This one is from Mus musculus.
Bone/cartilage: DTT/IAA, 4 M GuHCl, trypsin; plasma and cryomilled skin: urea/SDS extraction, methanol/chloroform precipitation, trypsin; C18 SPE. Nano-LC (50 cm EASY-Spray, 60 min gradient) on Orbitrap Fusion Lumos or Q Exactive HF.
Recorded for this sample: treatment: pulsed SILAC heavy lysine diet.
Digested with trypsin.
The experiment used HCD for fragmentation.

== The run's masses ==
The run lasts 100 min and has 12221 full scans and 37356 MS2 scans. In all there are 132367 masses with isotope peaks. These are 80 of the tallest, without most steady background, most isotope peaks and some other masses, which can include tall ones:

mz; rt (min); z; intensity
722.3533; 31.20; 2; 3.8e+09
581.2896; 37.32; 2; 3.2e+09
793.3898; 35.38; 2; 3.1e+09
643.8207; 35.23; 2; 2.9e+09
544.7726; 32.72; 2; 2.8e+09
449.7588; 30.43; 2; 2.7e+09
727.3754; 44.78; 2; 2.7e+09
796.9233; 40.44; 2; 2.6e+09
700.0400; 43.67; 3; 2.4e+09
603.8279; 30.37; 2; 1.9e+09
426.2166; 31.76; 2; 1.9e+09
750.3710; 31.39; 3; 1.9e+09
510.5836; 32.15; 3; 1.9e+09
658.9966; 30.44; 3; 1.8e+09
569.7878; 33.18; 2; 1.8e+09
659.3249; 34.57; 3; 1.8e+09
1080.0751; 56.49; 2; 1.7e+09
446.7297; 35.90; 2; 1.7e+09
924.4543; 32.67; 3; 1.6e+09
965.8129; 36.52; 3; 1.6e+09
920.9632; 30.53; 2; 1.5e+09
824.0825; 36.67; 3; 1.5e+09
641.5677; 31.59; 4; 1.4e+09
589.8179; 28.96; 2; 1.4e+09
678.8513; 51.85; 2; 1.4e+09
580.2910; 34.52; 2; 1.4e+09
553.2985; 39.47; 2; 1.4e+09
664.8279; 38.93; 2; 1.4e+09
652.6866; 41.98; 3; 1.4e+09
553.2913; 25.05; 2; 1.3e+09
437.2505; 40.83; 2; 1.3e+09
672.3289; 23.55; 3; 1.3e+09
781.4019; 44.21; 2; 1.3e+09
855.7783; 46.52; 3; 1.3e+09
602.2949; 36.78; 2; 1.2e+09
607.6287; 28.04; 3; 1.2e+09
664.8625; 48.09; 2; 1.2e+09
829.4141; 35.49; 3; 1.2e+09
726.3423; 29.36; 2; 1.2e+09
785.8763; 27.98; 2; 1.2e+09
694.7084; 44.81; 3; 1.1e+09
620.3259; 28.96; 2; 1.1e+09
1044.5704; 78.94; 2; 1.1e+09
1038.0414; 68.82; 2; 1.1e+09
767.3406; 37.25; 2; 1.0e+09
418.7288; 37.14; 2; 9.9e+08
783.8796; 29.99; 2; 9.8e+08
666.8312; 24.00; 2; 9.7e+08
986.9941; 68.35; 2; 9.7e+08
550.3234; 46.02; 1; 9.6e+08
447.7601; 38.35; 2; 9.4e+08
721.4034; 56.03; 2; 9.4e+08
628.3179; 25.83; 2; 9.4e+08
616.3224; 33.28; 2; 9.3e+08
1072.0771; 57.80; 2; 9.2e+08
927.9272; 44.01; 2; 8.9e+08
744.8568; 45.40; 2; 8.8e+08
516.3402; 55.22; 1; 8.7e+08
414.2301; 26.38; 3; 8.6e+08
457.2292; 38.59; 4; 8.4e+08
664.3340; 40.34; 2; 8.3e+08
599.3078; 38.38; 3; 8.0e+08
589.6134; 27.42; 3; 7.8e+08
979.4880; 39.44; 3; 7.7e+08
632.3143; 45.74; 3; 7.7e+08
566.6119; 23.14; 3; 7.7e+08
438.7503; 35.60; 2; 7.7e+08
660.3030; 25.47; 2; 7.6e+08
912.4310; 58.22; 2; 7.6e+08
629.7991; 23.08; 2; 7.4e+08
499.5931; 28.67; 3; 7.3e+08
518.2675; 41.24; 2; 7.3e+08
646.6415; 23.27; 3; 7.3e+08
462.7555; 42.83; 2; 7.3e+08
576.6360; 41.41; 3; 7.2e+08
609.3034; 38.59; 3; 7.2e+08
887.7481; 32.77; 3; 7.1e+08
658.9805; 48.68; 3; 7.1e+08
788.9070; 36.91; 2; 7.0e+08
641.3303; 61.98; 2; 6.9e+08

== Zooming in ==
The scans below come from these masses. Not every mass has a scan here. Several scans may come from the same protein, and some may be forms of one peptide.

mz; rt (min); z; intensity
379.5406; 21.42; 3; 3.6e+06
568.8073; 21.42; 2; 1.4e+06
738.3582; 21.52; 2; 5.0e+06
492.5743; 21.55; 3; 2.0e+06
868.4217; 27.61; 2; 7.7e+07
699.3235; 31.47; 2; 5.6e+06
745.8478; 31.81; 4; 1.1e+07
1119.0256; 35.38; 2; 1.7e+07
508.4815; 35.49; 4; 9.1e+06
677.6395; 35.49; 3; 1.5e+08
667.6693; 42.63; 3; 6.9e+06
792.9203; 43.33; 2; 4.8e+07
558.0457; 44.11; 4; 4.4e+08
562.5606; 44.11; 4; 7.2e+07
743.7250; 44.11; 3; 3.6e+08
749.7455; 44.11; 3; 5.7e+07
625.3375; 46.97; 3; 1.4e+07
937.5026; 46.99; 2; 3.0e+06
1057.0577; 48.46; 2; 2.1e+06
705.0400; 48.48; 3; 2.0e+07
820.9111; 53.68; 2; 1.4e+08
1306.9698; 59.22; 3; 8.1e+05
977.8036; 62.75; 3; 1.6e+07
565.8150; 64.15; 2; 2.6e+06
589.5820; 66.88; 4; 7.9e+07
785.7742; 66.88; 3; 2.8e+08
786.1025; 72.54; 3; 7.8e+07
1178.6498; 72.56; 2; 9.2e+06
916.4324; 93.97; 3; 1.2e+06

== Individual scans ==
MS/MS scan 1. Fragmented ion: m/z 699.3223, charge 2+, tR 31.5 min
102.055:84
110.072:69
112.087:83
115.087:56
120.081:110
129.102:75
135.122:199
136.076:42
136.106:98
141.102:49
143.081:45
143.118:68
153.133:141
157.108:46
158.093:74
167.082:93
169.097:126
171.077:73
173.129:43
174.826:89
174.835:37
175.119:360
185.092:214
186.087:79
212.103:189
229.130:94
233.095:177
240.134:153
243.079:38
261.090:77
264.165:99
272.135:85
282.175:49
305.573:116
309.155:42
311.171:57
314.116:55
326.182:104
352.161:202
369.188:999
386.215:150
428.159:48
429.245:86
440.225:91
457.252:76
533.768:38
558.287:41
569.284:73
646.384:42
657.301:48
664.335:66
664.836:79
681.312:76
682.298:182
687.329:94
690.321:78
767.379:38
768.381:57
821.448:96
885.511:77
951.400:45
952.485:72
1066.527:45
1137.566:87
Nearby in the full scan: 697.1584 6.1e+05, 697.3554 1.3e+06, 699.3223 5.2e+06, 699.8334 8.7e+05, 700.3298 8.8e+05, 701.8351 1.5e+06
Assignments:
ion	m/z
a1+	102.06
imm F	120.08
y1-H2O+	135.12
y1-NH3+	136.11
y1+	153.13
a2+	233.10
b2-H2O+	243.08
b2+	261.09
y2-H2O+	264.17
y2+	282.18
b3-H2O+	314.12
b4-H2O+	428.16
y3+	429.25
y8++	533.77
y4+	558.29
y9++	569.28
y5+	687.33
precursor-H2O++	690.32
y6+	821.45
b8-H2O+	951.40
y7+	952.49
y8+	1066.53
y9+	1137.57
Peptide candidates:
  EMANMK[+6.0201]EEFEK[+6.0201] - 0.90

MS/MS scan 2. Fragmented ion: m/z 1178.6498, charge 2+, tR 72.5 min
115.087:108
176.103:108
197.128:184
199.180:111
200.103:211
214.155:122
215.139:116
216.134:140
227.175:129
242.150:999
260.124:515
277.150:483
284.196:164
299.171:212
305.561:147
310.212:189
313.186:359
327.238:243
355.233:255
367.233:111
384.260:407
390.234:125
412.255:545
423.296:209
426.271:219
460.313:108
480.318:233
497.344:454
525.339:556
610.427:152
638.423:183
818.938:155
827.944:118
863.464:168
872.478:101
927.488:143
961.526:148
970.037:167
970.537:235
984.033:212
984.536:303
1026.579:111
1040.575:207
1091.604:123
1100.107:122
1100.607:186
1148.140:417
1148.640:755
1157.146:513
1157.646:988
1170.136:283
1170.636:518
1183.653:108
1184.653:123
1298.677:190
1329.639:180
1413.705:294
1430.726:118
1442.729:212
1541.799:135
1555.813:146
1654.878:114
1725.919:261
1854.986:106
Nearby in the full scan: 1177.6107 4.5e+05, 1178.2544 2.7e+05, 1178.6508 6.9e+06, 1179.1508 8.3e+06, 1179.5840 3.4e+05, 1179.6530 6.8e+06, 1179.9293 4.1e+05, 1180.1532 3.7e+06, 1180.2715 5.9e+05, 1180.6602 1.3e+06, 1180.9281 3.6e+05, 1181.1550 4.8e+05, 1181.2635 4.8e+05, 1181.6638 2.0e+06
Assignments:
ion	m/z
y1+	176.10
a3+	214.16
b3+	242.15
y2-NH3+	260.12
y2+	277.15
GLL internal	284.20
LAQ internal	313.19
a4+	327.24
b4+	355.23
a5+	384.26
y3+	390.23
b5+	412.26
LAQL internal	426.27
a6+	497.34
b6+	525.34
a7+	610.43
b7+	638.42
b15-H2O++	818.94
b15++	827.94
b16++	863.46
b17++	927.49
b18++	984.03
b18++ M+1	984.54
b19++	1040.58
precursor-NH3++	1170.14
precursor-NH3++ M+1	1170.64
b11+	1183.65
b11+ M+1	1184.65
b12+	1298.68
b13+	1413.71
b14+	1541.80
b15+	1654.88
b16+	1725.92
Peptide candidates:
  AGLLGLLEEMRDDKLAQLITR[+0.9840] - 0.90

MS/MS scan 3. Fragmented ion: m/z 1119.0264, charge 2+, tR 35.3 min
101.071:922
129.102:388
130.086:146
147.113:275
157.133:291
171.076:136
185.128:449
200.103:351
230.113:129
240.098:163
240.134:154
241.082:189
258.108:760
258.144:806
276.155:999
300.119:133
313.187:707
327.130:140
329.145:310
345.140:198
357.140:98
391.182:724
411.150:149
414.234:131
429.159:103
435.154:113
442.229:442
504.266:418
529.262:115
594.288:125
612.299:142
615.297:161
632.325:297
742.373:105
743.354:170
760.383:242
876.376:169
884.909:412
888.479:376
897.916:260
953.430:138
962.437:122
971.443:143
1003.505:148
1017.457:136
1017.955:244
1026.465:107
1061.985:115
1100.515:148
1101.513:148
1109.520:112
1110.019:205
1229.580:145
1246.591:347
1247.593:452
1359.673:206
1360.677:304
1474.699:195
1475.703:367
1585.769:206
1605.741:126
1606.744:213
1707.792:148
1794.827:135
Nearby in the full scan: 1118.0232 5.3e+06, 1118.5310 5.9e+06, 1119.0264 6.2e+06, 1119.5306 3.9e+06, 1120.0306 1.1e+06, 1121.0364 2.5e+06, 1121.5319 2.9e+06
Assignments:
ion	m/z
imm Q	101.07
y1-H2O+	129.10
y1-NH3+	130.09
y1+	147.11
a2+	157.13
b2+	185.13
AQ internal	200.10
QE-CO internal	230.11
QE-H2O internal	240.10
QE internal	258.11
y2-H2O+	258.14
y2+	276.16
b3+	313.19
QES-H2O internal	327.13
AQE internal	329.15
QES internal	345.14
y3+	391.18
a4+	414.23
b4+	442.23
y4+	504.27
b5+	529.26
b6-H2O+	612.30
y5-NH3+	615.30
y5+	632.33
y6-H2O+	742.37
y6-NH3+	743.35
y6+	760.38
y7+	888.48
y8+	1003.51
y17-H2O++	1017.96
y9-NH3+	1100.52
y9-NH3+ M+1	1101.51
precursor-H2O++	1110.02
y10+	1246.59
y10+ M+1	1247.59
Peptide candidates:
  LAQESTM[+15.9949]DVENDKQQLDEK - 0.90

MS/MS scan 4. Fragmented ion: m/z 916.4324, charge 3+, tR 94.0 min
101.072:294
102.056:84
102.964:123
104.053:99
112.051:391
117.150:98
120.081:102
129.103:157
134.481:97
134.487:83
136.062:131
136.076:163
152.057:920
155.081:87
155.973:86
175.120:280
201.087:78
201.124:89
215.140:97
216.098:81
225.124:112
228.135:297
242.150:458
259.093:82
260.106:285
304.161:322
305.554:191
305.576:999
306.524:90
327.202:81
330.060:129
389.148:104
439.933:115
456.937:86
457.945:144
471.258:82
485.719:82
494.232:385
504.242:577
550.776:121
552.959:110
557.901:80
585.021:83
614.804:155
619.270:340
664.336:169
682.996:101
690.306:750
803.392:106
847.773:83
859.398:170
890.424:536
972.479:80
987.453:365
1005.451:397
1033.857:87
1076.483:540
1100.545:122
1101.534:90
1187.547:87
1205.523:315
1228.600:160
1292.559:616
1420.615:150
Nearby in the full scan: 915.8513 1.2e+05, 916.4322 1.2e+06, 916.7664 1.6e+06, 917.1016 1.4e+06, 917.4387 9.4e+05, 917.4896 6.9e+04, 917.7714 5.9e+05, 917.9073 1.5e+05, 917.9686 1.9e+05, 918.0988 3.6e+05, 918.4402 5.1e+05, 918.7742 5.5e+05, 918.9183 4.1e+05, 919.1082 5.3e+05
Assignments:
ion	m/z
imm Q	101.07
imm E	102.06
imm M	104.05
y1+	175.12
EA internal	201.09
SL internal	201.12
QS internal	216.10
QV internal	228.14
LQ internal	242.15
EE internal	259.09
b2+	260.11
y2+	304.16
b3+	389.15
KNDL internal	471.26
b8-NH3++	485.72
b8++	494.23
y4+	504.24
b9++	550.78
b10++	614.80
y5+	619.27
b11++	664.34
y6+	690.31
y7+	803.39
b7+	859.40
y8+	890.42
b8+	987.45
y9+	1005.45
y10+	1076.48
b9+	1100.55
y11+	1205.52
b10+	1228.60
y12+	1292.56
y13+	1420.62
Peptide candidates:
  MQEKNDLQLQVQSEADSLADAEER - 0.99

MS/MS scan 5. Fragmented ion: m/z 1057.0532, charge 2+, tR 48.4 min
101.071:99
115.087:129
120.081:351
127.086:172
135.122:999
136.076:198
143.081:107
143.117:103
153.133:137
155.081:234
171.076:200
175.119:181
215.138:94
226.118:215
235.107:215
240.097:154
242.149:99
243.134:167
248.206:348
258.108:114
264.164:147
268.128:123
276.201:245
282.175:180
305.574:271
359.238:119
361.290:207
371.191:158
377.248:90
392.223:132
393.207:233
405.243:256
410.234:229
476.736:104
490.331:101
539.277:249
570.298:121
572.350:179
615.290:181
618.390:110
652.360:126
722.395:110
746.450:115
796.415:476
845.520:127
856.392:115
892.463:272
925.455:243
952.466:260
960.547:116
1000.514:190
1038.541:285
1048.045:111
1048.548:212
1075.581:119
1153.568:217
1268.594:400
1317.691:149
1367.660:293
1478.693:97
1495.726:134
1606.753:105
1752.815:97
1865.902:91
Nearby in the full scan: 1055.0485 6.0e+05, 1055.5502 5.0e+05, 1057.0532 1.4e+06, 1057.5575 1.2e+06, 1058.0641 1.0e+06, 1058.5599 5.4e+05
Assignments:
ion	m/z
imm Q	101.07
y1-H2O+	135.12
y1+	153.13
LE-CO internal	215.14
EQ-H2O internal	240.10
LE internal	243.13
b2+	248.21
EQ internal	258.11
y2-H2O+	264.16
y2+	282.18
K[+6.0201]LE-H2O internal	359.24
b3+	361.29
LEQ internal	371.19
K[+6.0201]LE internal	377.25
y3-H2O+	392.22
y3-NH3+	393.21
y3+	410.23
b4+	490.33
y4+	539.28
b5+	618.39
y5+	652.36
b6+	746.45
y7+	796.42
b7+	845.52
y8+	925.46
b8+	960.55
y17++	1000.51
y9+	1038.54
precursor-H2O++	1048.05
precursor-NH3++	1048.55
b9+	1075.58
y10+	1153.57
y11+	1268.59
b11+	1317.69
y12+	1367.66
y13-NH3+	1478.69
y13+	1495.73
y14-NH3+	1606.75
y15+	1752.82
y16+	1865.90
Peptide candidates:
  IK[+6.0201]LEQQVDDLEGSLEQEK[+6.0201] - 0.99

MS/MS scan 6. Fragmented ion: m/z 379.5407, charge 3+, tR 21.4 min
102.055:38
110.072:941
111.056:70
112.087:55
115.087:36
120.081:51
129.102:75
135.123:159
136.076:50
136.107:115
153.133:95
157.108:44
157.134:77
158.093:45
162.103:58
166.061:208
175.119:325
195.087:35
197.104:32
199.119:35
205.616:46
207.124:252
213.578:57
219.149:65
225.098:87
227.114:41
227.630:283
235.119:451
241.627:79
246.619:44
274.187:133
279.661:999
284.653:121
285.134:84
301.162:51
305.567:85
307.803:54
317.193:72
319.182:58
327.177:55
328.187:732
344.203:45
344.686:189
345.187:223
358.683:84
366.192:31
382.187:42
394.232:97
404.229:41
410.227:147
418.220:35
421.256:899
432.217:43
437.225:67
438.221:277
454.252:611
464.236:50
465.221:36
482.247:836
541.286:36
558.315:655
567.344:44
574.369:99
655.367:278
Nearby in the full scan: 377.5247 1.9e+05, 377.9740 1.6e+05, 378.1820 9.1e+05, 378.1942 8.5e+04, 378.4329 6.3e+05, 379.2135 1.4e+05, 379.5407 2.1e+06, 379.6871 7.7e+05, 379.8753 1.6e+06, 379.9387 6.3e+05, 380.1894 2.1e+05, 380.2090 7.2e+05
Assignments:
ion	m/z
imm H	110.07
imm R-NH3	112.09
imm F	120.08
y1-H2O+	157.11
y1-NH3+	158.09
y1+	175.12
HP-CO internal	207.12
b2-NH3+	227.11
HP internal	235.12
b4++	241.63
y2+	274.19
y4++	279.66
HF internal	285.13
a3+	317.19
b3-H2O+	327.18
y5++	328.19
b3+	345.19
b6++	358.68
PHF internal	382.19
y3-NH3+	404.23
y3+	421.26
b7++	432.22
a4+	454.25
b4-H2O+	464.24
b4-NH3+	465.22
b4+	482.25
y4-NH3+	541.29
y4+	558.32
y5+	655.37
Peptide candidates:
  RSTHPHFVR - 0.99

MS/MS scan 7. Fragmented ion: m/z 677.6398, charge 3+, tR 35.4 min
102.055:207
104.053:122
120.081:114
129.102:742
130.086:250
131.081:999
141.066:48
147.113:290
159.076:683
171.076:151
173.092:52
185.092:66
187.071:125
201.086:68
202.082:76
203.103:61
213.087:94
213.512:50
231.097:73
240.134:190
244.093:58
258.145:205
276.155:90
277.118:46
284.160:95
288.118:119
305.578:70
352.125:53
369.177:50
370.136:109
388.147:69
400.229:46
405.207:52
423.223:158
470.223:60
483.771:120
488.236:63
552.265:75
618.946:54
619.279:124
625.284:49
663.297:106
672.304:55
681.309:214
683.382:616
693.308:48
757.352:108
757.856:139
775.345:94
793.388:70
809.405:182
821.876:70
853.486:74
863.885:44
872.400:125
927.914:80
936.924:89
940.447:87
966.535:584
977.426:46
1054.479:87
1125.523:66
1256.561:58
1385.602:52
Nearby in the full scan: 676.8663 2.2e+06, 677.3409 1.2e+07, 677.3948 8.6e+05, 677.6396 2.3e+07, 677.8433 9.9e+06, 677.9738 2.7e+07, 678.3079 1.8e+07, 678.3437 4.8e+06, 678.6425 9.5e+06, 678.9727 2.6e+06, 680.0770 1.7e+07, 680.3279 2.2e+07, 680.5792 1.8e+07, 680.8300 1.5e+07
Assignments:
ion	m/z
imm E	102.06
imm M	104.05
imm F	120.08
y1-H2O+	129.10
y1-NH3+	130.09
a2+	131.08
b2-H2O+	141.07
y1+	147.11
b2+	159.08
AE-CO internal	173.09
AE internal	201.09
ET-CO internal	203.10
ET-H2O internal	213.09
ET internal	231.10
y2-H2O+	258.15
y2+	276.16
EF internal	277.12
b3+	288.12
y6++	405.21
y3+	423.22
ETEK internal	488.24
y4+	552.27
y5-H2O+	663.30
y5+	681.31
y11++	693.31
y12++	757.35
y12++ M+1	757.86
b7+	775.35
y6+	809.41
y13++	821.88
y14-NH3++	863.89
y14++	872.40
y15-H2O++	927.91
y15++	936.92
y7+	940.45
b9+	977.43
y8+	1054.48
y9+	1125.52
y10+	1256.56
y11+	1385.60
Peptide candidates:
  SAETEKEMANMKEEFEK - 0.99

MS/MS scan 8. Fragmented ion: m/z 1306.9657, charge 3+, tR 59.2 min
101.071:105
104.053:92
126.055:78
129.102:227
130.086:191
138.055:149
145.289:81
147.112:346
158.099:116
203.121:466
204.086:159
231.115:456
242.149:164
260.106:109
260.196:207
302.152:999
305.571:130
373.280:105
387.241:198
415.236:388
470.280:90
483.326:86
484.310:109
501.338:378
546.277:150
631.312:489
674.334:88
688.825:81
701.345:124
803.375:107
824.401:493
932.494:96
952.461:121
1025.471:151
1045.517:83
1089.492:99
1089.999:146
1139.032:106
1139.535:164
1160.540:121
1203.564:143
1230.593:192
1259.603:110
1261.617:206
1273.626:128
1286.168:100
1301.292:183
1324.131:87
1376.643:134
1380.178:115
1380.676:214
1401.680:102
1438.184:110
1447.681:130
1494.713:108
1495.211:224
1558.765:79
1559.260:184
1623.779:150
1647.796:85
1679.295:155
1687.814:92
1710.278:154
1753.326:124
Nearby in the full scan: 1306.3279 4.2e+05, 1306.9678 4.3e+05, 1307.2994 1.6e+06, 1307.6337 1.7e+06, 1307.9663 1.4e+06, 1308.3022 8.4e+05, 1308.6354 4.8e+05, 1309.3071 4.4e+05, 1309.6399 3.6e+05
Assignments:
ion	m/z
imm Q	101.07
imm M	104.05
y1-H2O+	129.10
y1-NH3+	130.09
y1+	147.11
a2+	203.12
b2+	231.12
LQ internal	242.15
MQ internal	260.11
y2+	260.20
b3+	302.15
y3+	373.28
a4+	387.24
b4+	415.24
y4-H2O+	483.33
y4-NH3+	484.31
y4+	501.34
b5+	546.28
y10++	631.31
b6+	674.33
y11++	688.83
b12++	701.35
b7+	803.38
y14++	824.40
y7+	932.49
y18++	1025.47
b9+	1045.52
y19++	1089.49
y19++ M+1	1090.00
y20++	1139.03
y20++ M+1	1139.54
b10+	1160.54
y22++	1259.60
y10+	1261.62
b11+	1273.63
precursor-NH3+++	1301.29
y11+	1376.64
y24++	1380.18
y24++ M+1	1380.68
b12+	1401.68
y12+	1447.68
y26++	1494.71
y26++ M+1	1495.21
y27++	1558.77
y27++ M+1	1559.26
y14+	1647.80
Peptide candidates:
  MVALMQEKNDLQLQVQSEADSLADAEERC[+57.0215]DQLIK - 0.99

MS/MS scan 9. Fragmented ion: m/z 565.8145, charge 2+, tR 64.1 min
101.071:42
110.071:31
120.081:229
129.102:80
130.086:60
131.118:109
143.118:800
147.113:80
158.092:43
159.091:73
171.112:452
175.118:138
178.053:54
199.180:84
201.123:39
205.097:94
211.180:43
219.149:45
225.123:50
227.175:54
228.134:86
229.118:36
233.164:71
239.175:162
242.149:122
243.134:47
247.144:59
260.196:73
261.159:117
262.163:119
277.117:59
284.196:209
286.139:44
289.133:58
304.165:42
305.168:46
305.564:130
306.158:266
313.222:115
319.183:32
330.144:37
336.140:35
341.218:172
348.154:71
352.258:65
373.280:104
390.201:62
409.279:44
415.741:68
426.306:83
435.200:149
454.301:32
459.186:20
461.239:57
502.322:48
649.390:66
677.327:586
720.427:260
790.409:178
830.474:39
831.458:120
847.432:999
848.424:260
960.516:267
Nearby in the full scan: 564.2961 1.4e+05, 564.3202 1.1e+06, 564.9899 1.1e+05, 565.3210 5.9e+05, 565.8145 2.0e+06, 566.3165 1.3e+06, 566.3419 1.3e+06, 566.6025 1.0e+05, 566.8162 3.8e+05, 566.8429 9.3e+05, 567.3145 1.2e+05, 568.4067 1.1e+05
Assignments:
ion	m/z
a2+	143.12
y1-NH3+	158.09
b2+	171.11
y1+	175.12
LL-CO internal	199.18
LE-H2O internal	225.12
LL internal	227.18
LE internal	243.13
b3+	284.20
y2-NH3+	289.13
y2+	306.16
a4+	313.22
b4+	341.22
a5+	426.31
y3+	435.20
b5+	454.30
y5+	677.33
y6+	790.41
y7+	847.43
y8+	960.52
Peptide candidates:
  GLLGLLEEMR - 0.99

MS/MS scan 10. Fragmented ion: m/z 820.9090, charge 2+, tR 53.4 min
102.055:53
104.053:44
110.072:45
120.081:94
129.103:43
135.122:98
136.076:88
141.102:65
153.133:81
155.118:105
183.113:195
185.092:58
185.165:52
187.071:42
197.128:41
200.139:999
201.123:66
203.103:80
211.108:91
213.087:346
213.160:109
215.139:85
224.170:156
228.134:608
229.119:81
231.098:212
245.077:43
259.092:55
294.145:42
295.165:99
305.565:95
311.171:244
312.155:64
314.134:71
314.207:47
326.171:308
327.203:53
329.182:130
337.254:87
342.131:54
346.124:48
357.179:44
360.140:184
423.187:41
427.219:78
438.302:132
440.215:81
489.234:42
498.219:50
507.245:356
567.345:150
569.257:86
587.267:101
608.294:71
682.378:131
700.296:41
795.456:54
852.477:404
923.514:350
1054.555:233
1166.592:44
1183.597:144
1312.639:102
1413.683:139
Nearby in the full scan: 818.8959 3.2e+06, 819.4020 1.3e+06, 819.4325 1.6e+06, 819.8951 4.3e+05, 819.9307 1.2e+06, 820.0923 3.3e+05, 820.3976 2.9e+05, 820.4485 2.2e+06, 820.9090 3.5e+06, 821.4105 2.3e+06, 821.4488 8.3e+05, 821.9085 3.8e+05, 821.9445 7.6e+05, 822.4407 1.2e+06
Assignments:
ion	m/z
imm E	102.06
imm M	104.05
y1-H2O+	135.12
y1+	153.13
LT-H2O internal	197.13
a2+	200.14
LD-CO internal	201.12
TE-CO internal	203.10
b2-NH3+	211.11
TE-H2O internal	213.09
LT internal	215.14
y2+	224.17
b2+	228.13
LD internal	229.12
TE internal	231.10
DE internal	245.08
EE internal	259.09
b3-H2O+	311.17
b3-NH3+	312.16
b3+	329.18
y3+	337.25
TEE-H2O internal	342.13
DET internal	346.12
AGLD internal	357.18
TEE internal	360.14
y4+	438.30
b4-H2O+	440.22
y5+	567.35
b5-H2O+	569.26
b5+	587.27
y6+	682.38
b6-H2O+	700.30
y7+	795.46
y8+	852.48
y9+	923.51
y10+	1054.56
y11+	1183.60
y12+	1312.64
y13+	1413.68
Peptide candidates:
  NLTEEMAGLDETIAK[+6.0201] - 0.99

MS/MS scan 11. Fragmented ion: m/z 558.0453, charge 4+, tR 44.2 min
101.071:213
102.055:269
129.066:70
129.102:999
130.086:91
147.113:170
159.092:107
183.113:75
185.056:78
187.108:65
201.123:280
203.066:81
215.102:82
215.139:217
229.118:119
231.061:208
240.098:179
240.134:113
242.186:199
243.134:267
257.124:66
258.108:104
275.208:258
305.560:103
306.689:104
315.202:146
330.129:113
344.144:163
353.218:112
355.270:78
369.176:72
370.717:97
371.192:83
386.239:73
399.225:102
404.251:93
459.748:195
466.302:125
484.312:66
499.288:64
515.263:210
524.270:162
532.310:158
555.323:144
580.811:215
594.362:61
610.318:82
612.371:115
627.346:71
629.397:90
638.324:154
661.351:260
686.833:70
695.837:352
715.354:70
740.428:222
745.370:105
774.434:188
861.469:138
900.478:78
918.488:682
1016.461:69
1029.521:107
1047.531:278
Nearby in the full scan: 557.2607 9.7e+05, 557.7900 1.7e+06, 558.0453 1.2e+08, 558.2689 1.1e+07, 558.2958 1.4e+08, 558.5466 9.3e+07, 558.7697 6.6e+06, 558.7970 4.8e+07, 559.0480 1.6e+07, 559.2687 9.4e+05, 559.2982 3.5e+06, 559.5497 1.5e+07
Assignments:
ion	m/z
imm Q	101.07
imm E	102.06
y1-H2O+	129.10
y1-NH3+	130.09
y1+	147.11
SL-H2O internal	183.11
VD-CO internal	187.11
SL internal	201.12
DD-CO internal	203.07
VD internal	215.10
LE-CO internal	215.14
DL internal	229.12
DD internal	231.06
EQ-H2O internal	240.10
b2+	242.19
LE internal	243.13
QQ internal	257.12
EQ internal	258.11
y2+	275.21
b5++	306.69
VDD internal	330.13
DDL internal	344.14
b3+	355.27
b6++	370.72
LEQ internal	371.19
y3-H2O+	386.24
y3+	404.25
y8++	459.75
b4-H2O+	466.30
b4+	484.31
KLEQ internal	499.29
y9-H2O++	515.26
y9++	524.27
y4+	532.31
y10++	580.81
b5-H2O+	594.36
b5+	612.37
y11++	638.32
y5+	661.35
y12-H2O++	686.83
y12++	695.84
b6+	740.43
y13++	745.37
y6+	774.43
y7+	861.47
y8-H2O+	900.48
y8+	918.49
y9-H2O+	1029.52
y9+	1047.53
Peptide candidates:
  IKLEQQVDDLEGSLEQEKK - 0.99

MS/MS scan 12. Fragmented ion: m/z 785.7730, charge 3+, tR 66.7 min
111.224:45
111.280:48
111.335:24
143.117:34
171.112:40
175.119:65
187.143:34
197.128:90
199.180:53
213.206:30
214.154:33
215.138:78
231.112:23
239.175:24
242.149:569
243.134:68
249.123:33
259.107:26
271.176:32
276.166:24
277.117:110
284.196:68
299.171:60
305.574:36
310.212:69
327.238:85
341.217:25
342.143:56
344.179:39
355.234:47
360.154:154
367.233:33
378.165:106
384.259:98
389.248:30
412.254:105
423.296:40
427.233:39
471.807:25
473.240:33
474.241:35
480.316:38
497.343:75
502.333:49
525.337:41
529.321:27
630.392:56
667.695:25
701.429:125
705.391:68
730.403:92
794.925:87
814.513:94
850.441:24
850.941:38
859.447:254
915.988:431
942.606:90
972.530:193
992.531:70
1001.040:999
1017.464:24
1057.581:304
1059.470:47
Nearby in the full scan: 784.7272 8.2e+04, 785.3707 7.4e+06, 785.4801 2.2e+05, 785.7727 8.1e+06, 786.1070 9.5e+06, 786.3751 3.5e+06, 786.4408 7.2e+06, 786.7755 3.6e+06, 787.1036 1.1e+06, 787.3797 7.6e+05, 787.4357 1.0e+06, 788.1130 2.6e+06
Against scan 2, the neutral mass is about 0.99 Da lighter. Recurring here: scan 2's b3+, b4+, b5+ and b6+. Shifted by that mass: that scan's y1+ to 175.12, y2+ to 276.17, y3+ to 389.25.
Assignments:
ion	m/z
GL-CO internal	143.12
GL internal	171.11
y1+	175.12
IT-CO internal	187.14
IT-H2O internal	197.13
a3+	214.15
IT internal	215.14
b3+	242.15
LE internal	243.13
y2+	276.17
GLL internal	284.20
a4+	327.24
GLLG internal	341.22
b4+	355.23
a5+	384.26
y3+	389.25
b5+	412.25
y8++	471.81
a6+	497.34
y4+	502.33
b6+	525.34
y9++	529.32
y5+	630.39
y6+	701.43
y18+++	705.39
y12++	730.40
y13++	794.93
y7+	814.51
y14-H2O++	850.44
y14-H2O++ M+1	850.94
y14++	859.45
y15++	915.99
y8+	942.61
y16++	972.53
y17-NH3++	992.53
y17++	1001.04
y18++	1057.58
Peptide candidates:
  AGLLGLLEEMRDDKLAQLITR - 0.99

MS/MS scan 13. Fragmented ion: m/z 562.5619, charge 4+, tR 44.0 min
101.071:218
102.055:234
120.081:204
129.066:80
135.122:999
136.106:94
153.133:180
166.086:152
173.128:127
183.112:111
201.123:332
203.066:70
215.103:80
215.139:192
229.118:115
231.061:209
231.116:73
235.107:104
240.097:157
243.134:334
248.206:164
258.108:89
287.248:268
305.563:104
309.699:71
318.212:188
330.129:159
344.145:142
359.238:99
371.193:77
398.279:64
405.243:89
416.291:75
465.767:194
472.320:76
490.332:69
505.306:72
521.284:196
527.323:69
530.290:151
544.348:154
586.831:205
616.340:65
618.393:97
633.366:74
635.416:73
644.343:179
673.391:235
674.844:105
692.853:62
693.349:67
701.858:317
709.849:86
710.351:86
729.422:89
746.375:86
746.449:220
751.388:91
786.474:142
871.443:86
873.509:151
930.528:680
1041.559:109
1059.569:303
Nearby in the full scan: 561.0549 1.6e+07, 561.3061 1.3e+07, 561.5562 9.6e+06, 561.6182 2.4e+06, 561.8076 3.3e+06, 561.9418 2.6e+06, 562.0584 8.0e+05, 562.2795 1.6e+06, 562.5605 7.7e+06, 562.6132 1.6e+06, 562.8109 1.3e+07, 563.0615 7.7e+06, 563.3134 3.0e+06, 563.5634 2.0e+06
Relative to scan 5, this peptide measures about 134.13 Da heavier. The peaks in common include that scan's b2+, b4+, b5+, b6+ and y1+. Moved by the same mass: scan 5's y2+ to 416.29 (y3+ here), y3+ to 544.35 (y4+ here), y4+ to 673.39 (y5+ here), y5+ to 786.47 (y6+ here), y7+ to 930.53 (y8+ here).
Assignments:
ion	m/z
imm Q	101.07
imm E	102.06
y1-H2O+	135.12
y1-NH3+	136.11
y1+	153.13
SL-CO internal	173.13
SL-H2O internal	183.11
SL internal	201.12
DD-CO internal	203.07
VD internal	215.10
LE-CO internal	215.14
DL internal	229.12
DD internal	231.06
EQ-H2O internal	240.10
LE internal	243.13
b2+	248.21
EQ internal	258.11
y2+	287.25
b5++	309.70
VDD internal	330.13
DDL internal	344.15
LEQ internal	371.19
y3-H2O+	398.28
y3+	416.29
y8++	465.77
b4-H2O+	472.32
b4+	490.33
K[+6.0201]LEQ internal	505.31
y9-H2O++	521.28
y4-NH3+	527.32
y9++	530.29
y4+	544.35
y10++	586.83
b5+	618.39
y11++	644.34
y5+	673.39
y12-H2O++	692.85
y12-NH3++	693.35
y12++	701.86
b6-NH3+	729.42
b6+	746.45
y13++	751.39
y6+	786.47
y7+	873.51
y8+	930.53
y9-H2O+	1041.56
y9+	1059.57
Peptide candidates:
  IK[+6.0201]LEQQVDDLEGSLEQEK[+6.0201]K[+6.0201] - 0.99

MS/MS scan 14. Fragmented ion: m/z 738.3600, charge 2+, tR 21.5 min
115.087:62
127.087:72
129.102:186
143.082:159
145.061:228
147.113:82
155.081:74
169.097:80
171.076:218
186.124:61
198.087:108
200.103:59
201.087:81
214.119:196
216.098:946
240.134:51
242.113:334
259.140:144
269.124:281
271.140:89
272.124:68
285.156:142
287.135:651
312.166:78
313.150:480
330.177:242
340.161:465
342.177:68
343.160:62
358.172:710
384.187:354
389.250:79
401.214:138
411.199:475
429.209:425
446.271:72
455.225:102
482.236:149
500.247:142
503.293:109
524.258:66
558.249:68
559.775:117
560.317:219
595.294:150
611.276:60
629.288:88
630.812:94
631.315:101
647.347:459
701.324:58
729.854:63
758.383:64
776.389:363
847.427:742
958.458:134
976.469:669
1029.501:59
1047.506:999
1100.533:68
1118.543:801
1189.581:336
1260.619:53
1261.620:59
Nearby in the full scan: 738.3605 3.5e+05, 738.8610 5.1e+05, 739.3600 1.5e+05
Assignments:
ion	m/z
AA-CO internal	115.09
y1-H2O+	129.10
AA internal	143.08
b2+	145.06
y1+	147.11
GK internal	186.12
b3-H2O+	198.09
GAA internal	200.10
AE internal	201.09
AAA internal	214.12
b3+	216.10
a4+	259.14
b4-H2O+	269.12
GAAA internal	271.14
AAE internal	272.12
AAAA internal	285.16
b4+	287.14
a5+	330.18
b5-H2O+	340.16
AAAE internal	343.16
b5+	358.17
y4+	389.25
a6+	401.21
b6-H2O+	411.20
b6+	429.21
y5+	446.27
b7-H2O+	482.24
b7+	500.25
y6+	503.29
y12++	524.26
y13++	559.78
y7+	560.32
y14++	595.29
b8-H2O+	611.28
b8+	629.29
y15++	630.81
y15++ M+1	631.32
y8+	647.35
y9-H2O+	758.38
y9+	776.39
y10+	847.43
y11-H2O+	958.46
y11+	976.47
y12-H2O+	1029.50
y12+	1047.51
y13-H2O+	1100.53
y13+	1118.54
y14+	1189.58
y15+	1260.62
y15+ M+1	1261.62
Peptide candidates:
  SGAAAAAEAESGGGGGKK - 0.99

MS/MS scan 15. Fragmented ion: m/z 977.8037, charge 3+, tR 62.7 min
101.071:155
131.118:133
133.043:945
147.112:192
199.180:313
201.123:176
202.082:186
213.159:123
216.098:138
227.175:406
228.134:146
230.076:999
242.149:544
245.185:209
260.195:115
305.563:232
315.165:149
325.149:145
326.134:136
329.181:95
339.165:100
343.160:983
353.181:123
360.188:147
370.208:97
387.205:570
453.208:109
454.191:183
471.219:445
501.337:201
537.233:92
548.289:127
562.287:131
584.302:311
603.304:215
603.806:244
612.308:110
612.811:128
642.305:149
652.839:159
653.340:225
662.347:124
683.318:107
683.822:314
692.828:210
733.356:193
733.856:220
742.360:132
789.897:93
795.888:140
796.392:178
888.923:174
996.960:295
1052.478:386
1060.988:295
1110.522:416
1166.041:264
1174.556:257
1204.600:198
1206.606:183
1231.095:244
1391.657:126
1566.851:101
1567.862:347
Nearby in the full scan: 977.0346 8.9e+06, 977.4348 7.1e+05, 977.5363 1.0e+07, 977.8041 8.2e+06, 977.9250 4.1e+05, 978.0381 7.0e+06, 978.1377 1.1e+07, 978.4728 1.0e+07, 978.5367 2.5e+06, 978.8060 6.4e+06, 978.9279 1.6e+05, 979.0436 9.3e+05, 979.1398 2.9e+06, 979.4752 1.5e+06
Relative to scan 8, the neutral mass is about 987.49 Da lighter. Recurring here: that scan's y1+, y2+ and y4+.
Assignments:
ion	m/z
imm Q	101.07
y1+	147.11
LI-CO internal	199.18
SL internal	201.12
a2+	202.08
QS internal	216.10
LI internal	227.18
QV internal	228.13
b2+	230.08
LQ internal	242.15
y2+	260.20
a3+	315.17
b3-H2O+	325.15
b3-NH3+	326.13
b3+	343.16
y6++	360.19
QLQ internal	370.21
b4-H2O+	453.21
b4-NH3+	454.19
b4+	471.22
y4+	501.34
b5+	584.30
y14++	795.89
y14++ M+1	796.39
y16++	888.92
y18++	996.96
y19-NH3++	1052.48
y19++	1060.99
y20++	1110.52
y21-NH3++	1166.04
y21++	1174.56
y10+	1204.60
y22++	1231.10
Peptide candidates:
  NDLQLQVQSEADSLADAEERCDQLIK - 0.99

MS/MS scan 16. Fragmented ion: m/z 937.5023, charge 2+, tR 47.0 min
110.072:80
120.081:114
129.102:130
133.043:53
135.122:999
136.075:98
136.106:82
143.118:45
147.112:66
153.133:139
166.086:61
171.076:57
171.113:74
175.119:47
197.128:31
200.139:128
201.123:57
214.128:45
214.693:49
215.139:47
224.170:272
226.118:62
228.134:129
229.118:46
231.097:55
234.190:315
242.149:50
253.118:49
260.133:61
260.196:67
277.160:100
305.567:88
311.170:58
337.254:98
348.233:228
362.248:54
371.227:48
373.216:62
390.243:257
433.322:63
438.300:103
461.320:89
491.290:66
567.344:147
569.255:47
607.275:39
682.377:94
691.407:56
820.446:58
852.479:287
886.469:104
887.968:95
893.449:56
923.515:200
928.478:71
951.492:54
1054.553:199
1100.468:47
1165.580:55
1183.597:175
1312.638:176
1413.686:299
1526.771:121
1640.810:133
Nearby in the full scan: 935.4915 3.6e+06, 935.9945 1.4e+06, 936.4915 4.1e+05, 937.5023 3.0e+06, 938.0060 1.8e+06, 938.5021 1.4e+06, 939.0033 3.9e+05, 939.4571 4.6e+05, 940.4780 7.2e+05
Against scan 10, the neutral mass is about 233.19 Da heavier. Shared peaks include that scan's y5+, y6+, y8+, y9+, y10+, y11+, y12+ and y13+. Shifted by that mass: that scan's b2+ to 461.32 (b4+ here), b5+ to 820.45 (b7+ here).
Assignments:
ion	m/z
y1-H2O+	135.12
y1-NH3+	136.11
GL-CO internal	143.12
y1+	153.13
GL internal	171.11
LT-H2O internal	197.13
NL-CO internal	200.14
LD-CO internal	201.12
LT internal	215.14
y2+	224.17
NL internal	228.13
LD internal	229.12
TE internal	231.10
b2+	234.19
AGL internal	242.15
y3+	337.25
b3+	348.23
K[+6.0201]NL internal	362.25
a4+	433.32
y4+	438.30
b4+	461.32
y5+	567.34
y6+	682.38
b6+	691.41
b7+	820.45
y8+	852.48
y16++	887.97
y9+	923.52
b8+	951.49
y10+	1054.55
y11-H2O+	1165.58
y11+	1183.60
y12+	1312.64
y13+	1413.69
y14+	1526.77
y15+	1640.81
Peptide candidates:
  VK[+6.0201]NLTEEMAGLDETIAK[+6.0201] - 0.99

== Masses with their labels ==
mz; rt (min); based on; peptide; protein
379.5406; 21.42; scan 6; RSTHPHFVR; Myh1 (or a close relative)
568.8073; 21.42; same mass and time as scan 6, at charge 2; RSTHPHFVR; Myh1 (or a close relative)
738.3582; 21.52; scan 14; SGAAAAAEAESGGGGGKK; Myh1
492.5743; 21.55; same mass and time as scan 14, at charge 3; SGAAAAAEAESGGGGGKK; Myh1
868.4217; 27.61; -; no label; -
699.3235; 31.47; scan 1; EMANMK[+6.0201]EEFEK[+6.0201]; Myh1
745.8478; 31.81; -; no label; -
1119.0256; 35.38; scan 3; LAQESTM[+15.9949]DVENDKQQLDEK; Myh1
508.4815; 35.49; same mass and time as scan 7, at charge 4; SAETEKEMANMKEEFEK; Myh1
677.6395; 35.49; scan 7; SAETEKEMANMKEEFEK; Myh1
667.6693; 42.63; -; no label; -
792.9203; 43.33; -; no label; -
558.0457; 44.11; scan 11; IKLEQQVDDLEGSLEQEKK; Myh1 (or a close relative)
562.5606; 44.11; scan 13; IK[+6.0201]LEQQVDDLEGSLEQEK[+6.0201]K[+6.0201]; Myh1 (or a close relative)
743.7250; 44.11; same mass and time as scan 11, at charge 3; IKLEQQVDDLEGSLEQEKK; Myh1 (or a close relative)
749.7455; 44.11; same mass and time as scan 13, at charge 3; IK[+6.0201]LEQQVDDLEGSLEQEK[+6.0201]K[+6.0201]; Myh1 (or a close relative)
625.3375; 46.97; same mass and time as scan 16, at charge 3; VK[+6.0201]NLTEEMAGLDETIAK[+6.0201]; Myh1 (or a close relative)
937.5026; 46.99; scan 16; VK[+6.0201]NLTEEMAGLDETIAK[+6.0201]; Myh1 (or a close relative)
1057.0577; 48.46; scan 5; IK[+6.0201]LEQQVDDLEGSLEQEK[+6.0201]; Myh1 (or a close relative)
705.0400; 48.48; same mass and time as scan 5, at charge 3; IK[+6.0201]LEQQVDDLEGSLEQEK[+6.0201]; Myh1 (or a close relative)
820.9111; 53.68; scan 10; NLTEEMAGLDETIAK[+6.0201]; Myh1 (or a close relative)
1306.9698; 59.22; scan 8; MVALMQEKNDLQLQVQSEADSLADAEERC[+57.0215]DQLIK; Myh1
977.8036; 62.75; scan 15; NDLQLQVQSEADSLADAEERCDQLIK; Myh1
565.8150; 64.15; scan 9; GLLGLLEEMR; Myh1 (or a close relative)
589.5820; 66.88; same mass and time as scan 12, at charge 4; AGLLGLLEEMRDDKLAQLITR; Myh1 (or a close relative)
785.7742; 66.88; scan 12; AGLLGLLEEMRDDKLAQLITR; Myh1 (or a close relative)
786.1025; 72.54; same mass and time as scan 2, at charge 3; AGLLGLLEEMRDDKLAQLITR[+0.9840]; Myh1 (or a close relative)
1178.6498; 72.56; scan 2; AGLLGLLEEMRDDKLAQLITR[+0.9840]; Myh1 (or a close relative)
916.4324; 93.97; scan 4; MQEKNDLQLQVQSEADSLADAEER; Myh1

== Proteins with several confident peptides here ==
- Scans 1, 2, 3, 4, 5, 6, 7, 8, 9, 10, 11, 12, 13, 14, 15 and 16: 14 peptides of Myosin-1 (Myh1, Q5SX40). These scans cover residues 625-642, 670-678, 774-794, 849-865, 884-917, 982-998, 1032-1050 and 1068-1086 of its 1942 residues. 7 of the peptides could also come from a close relative.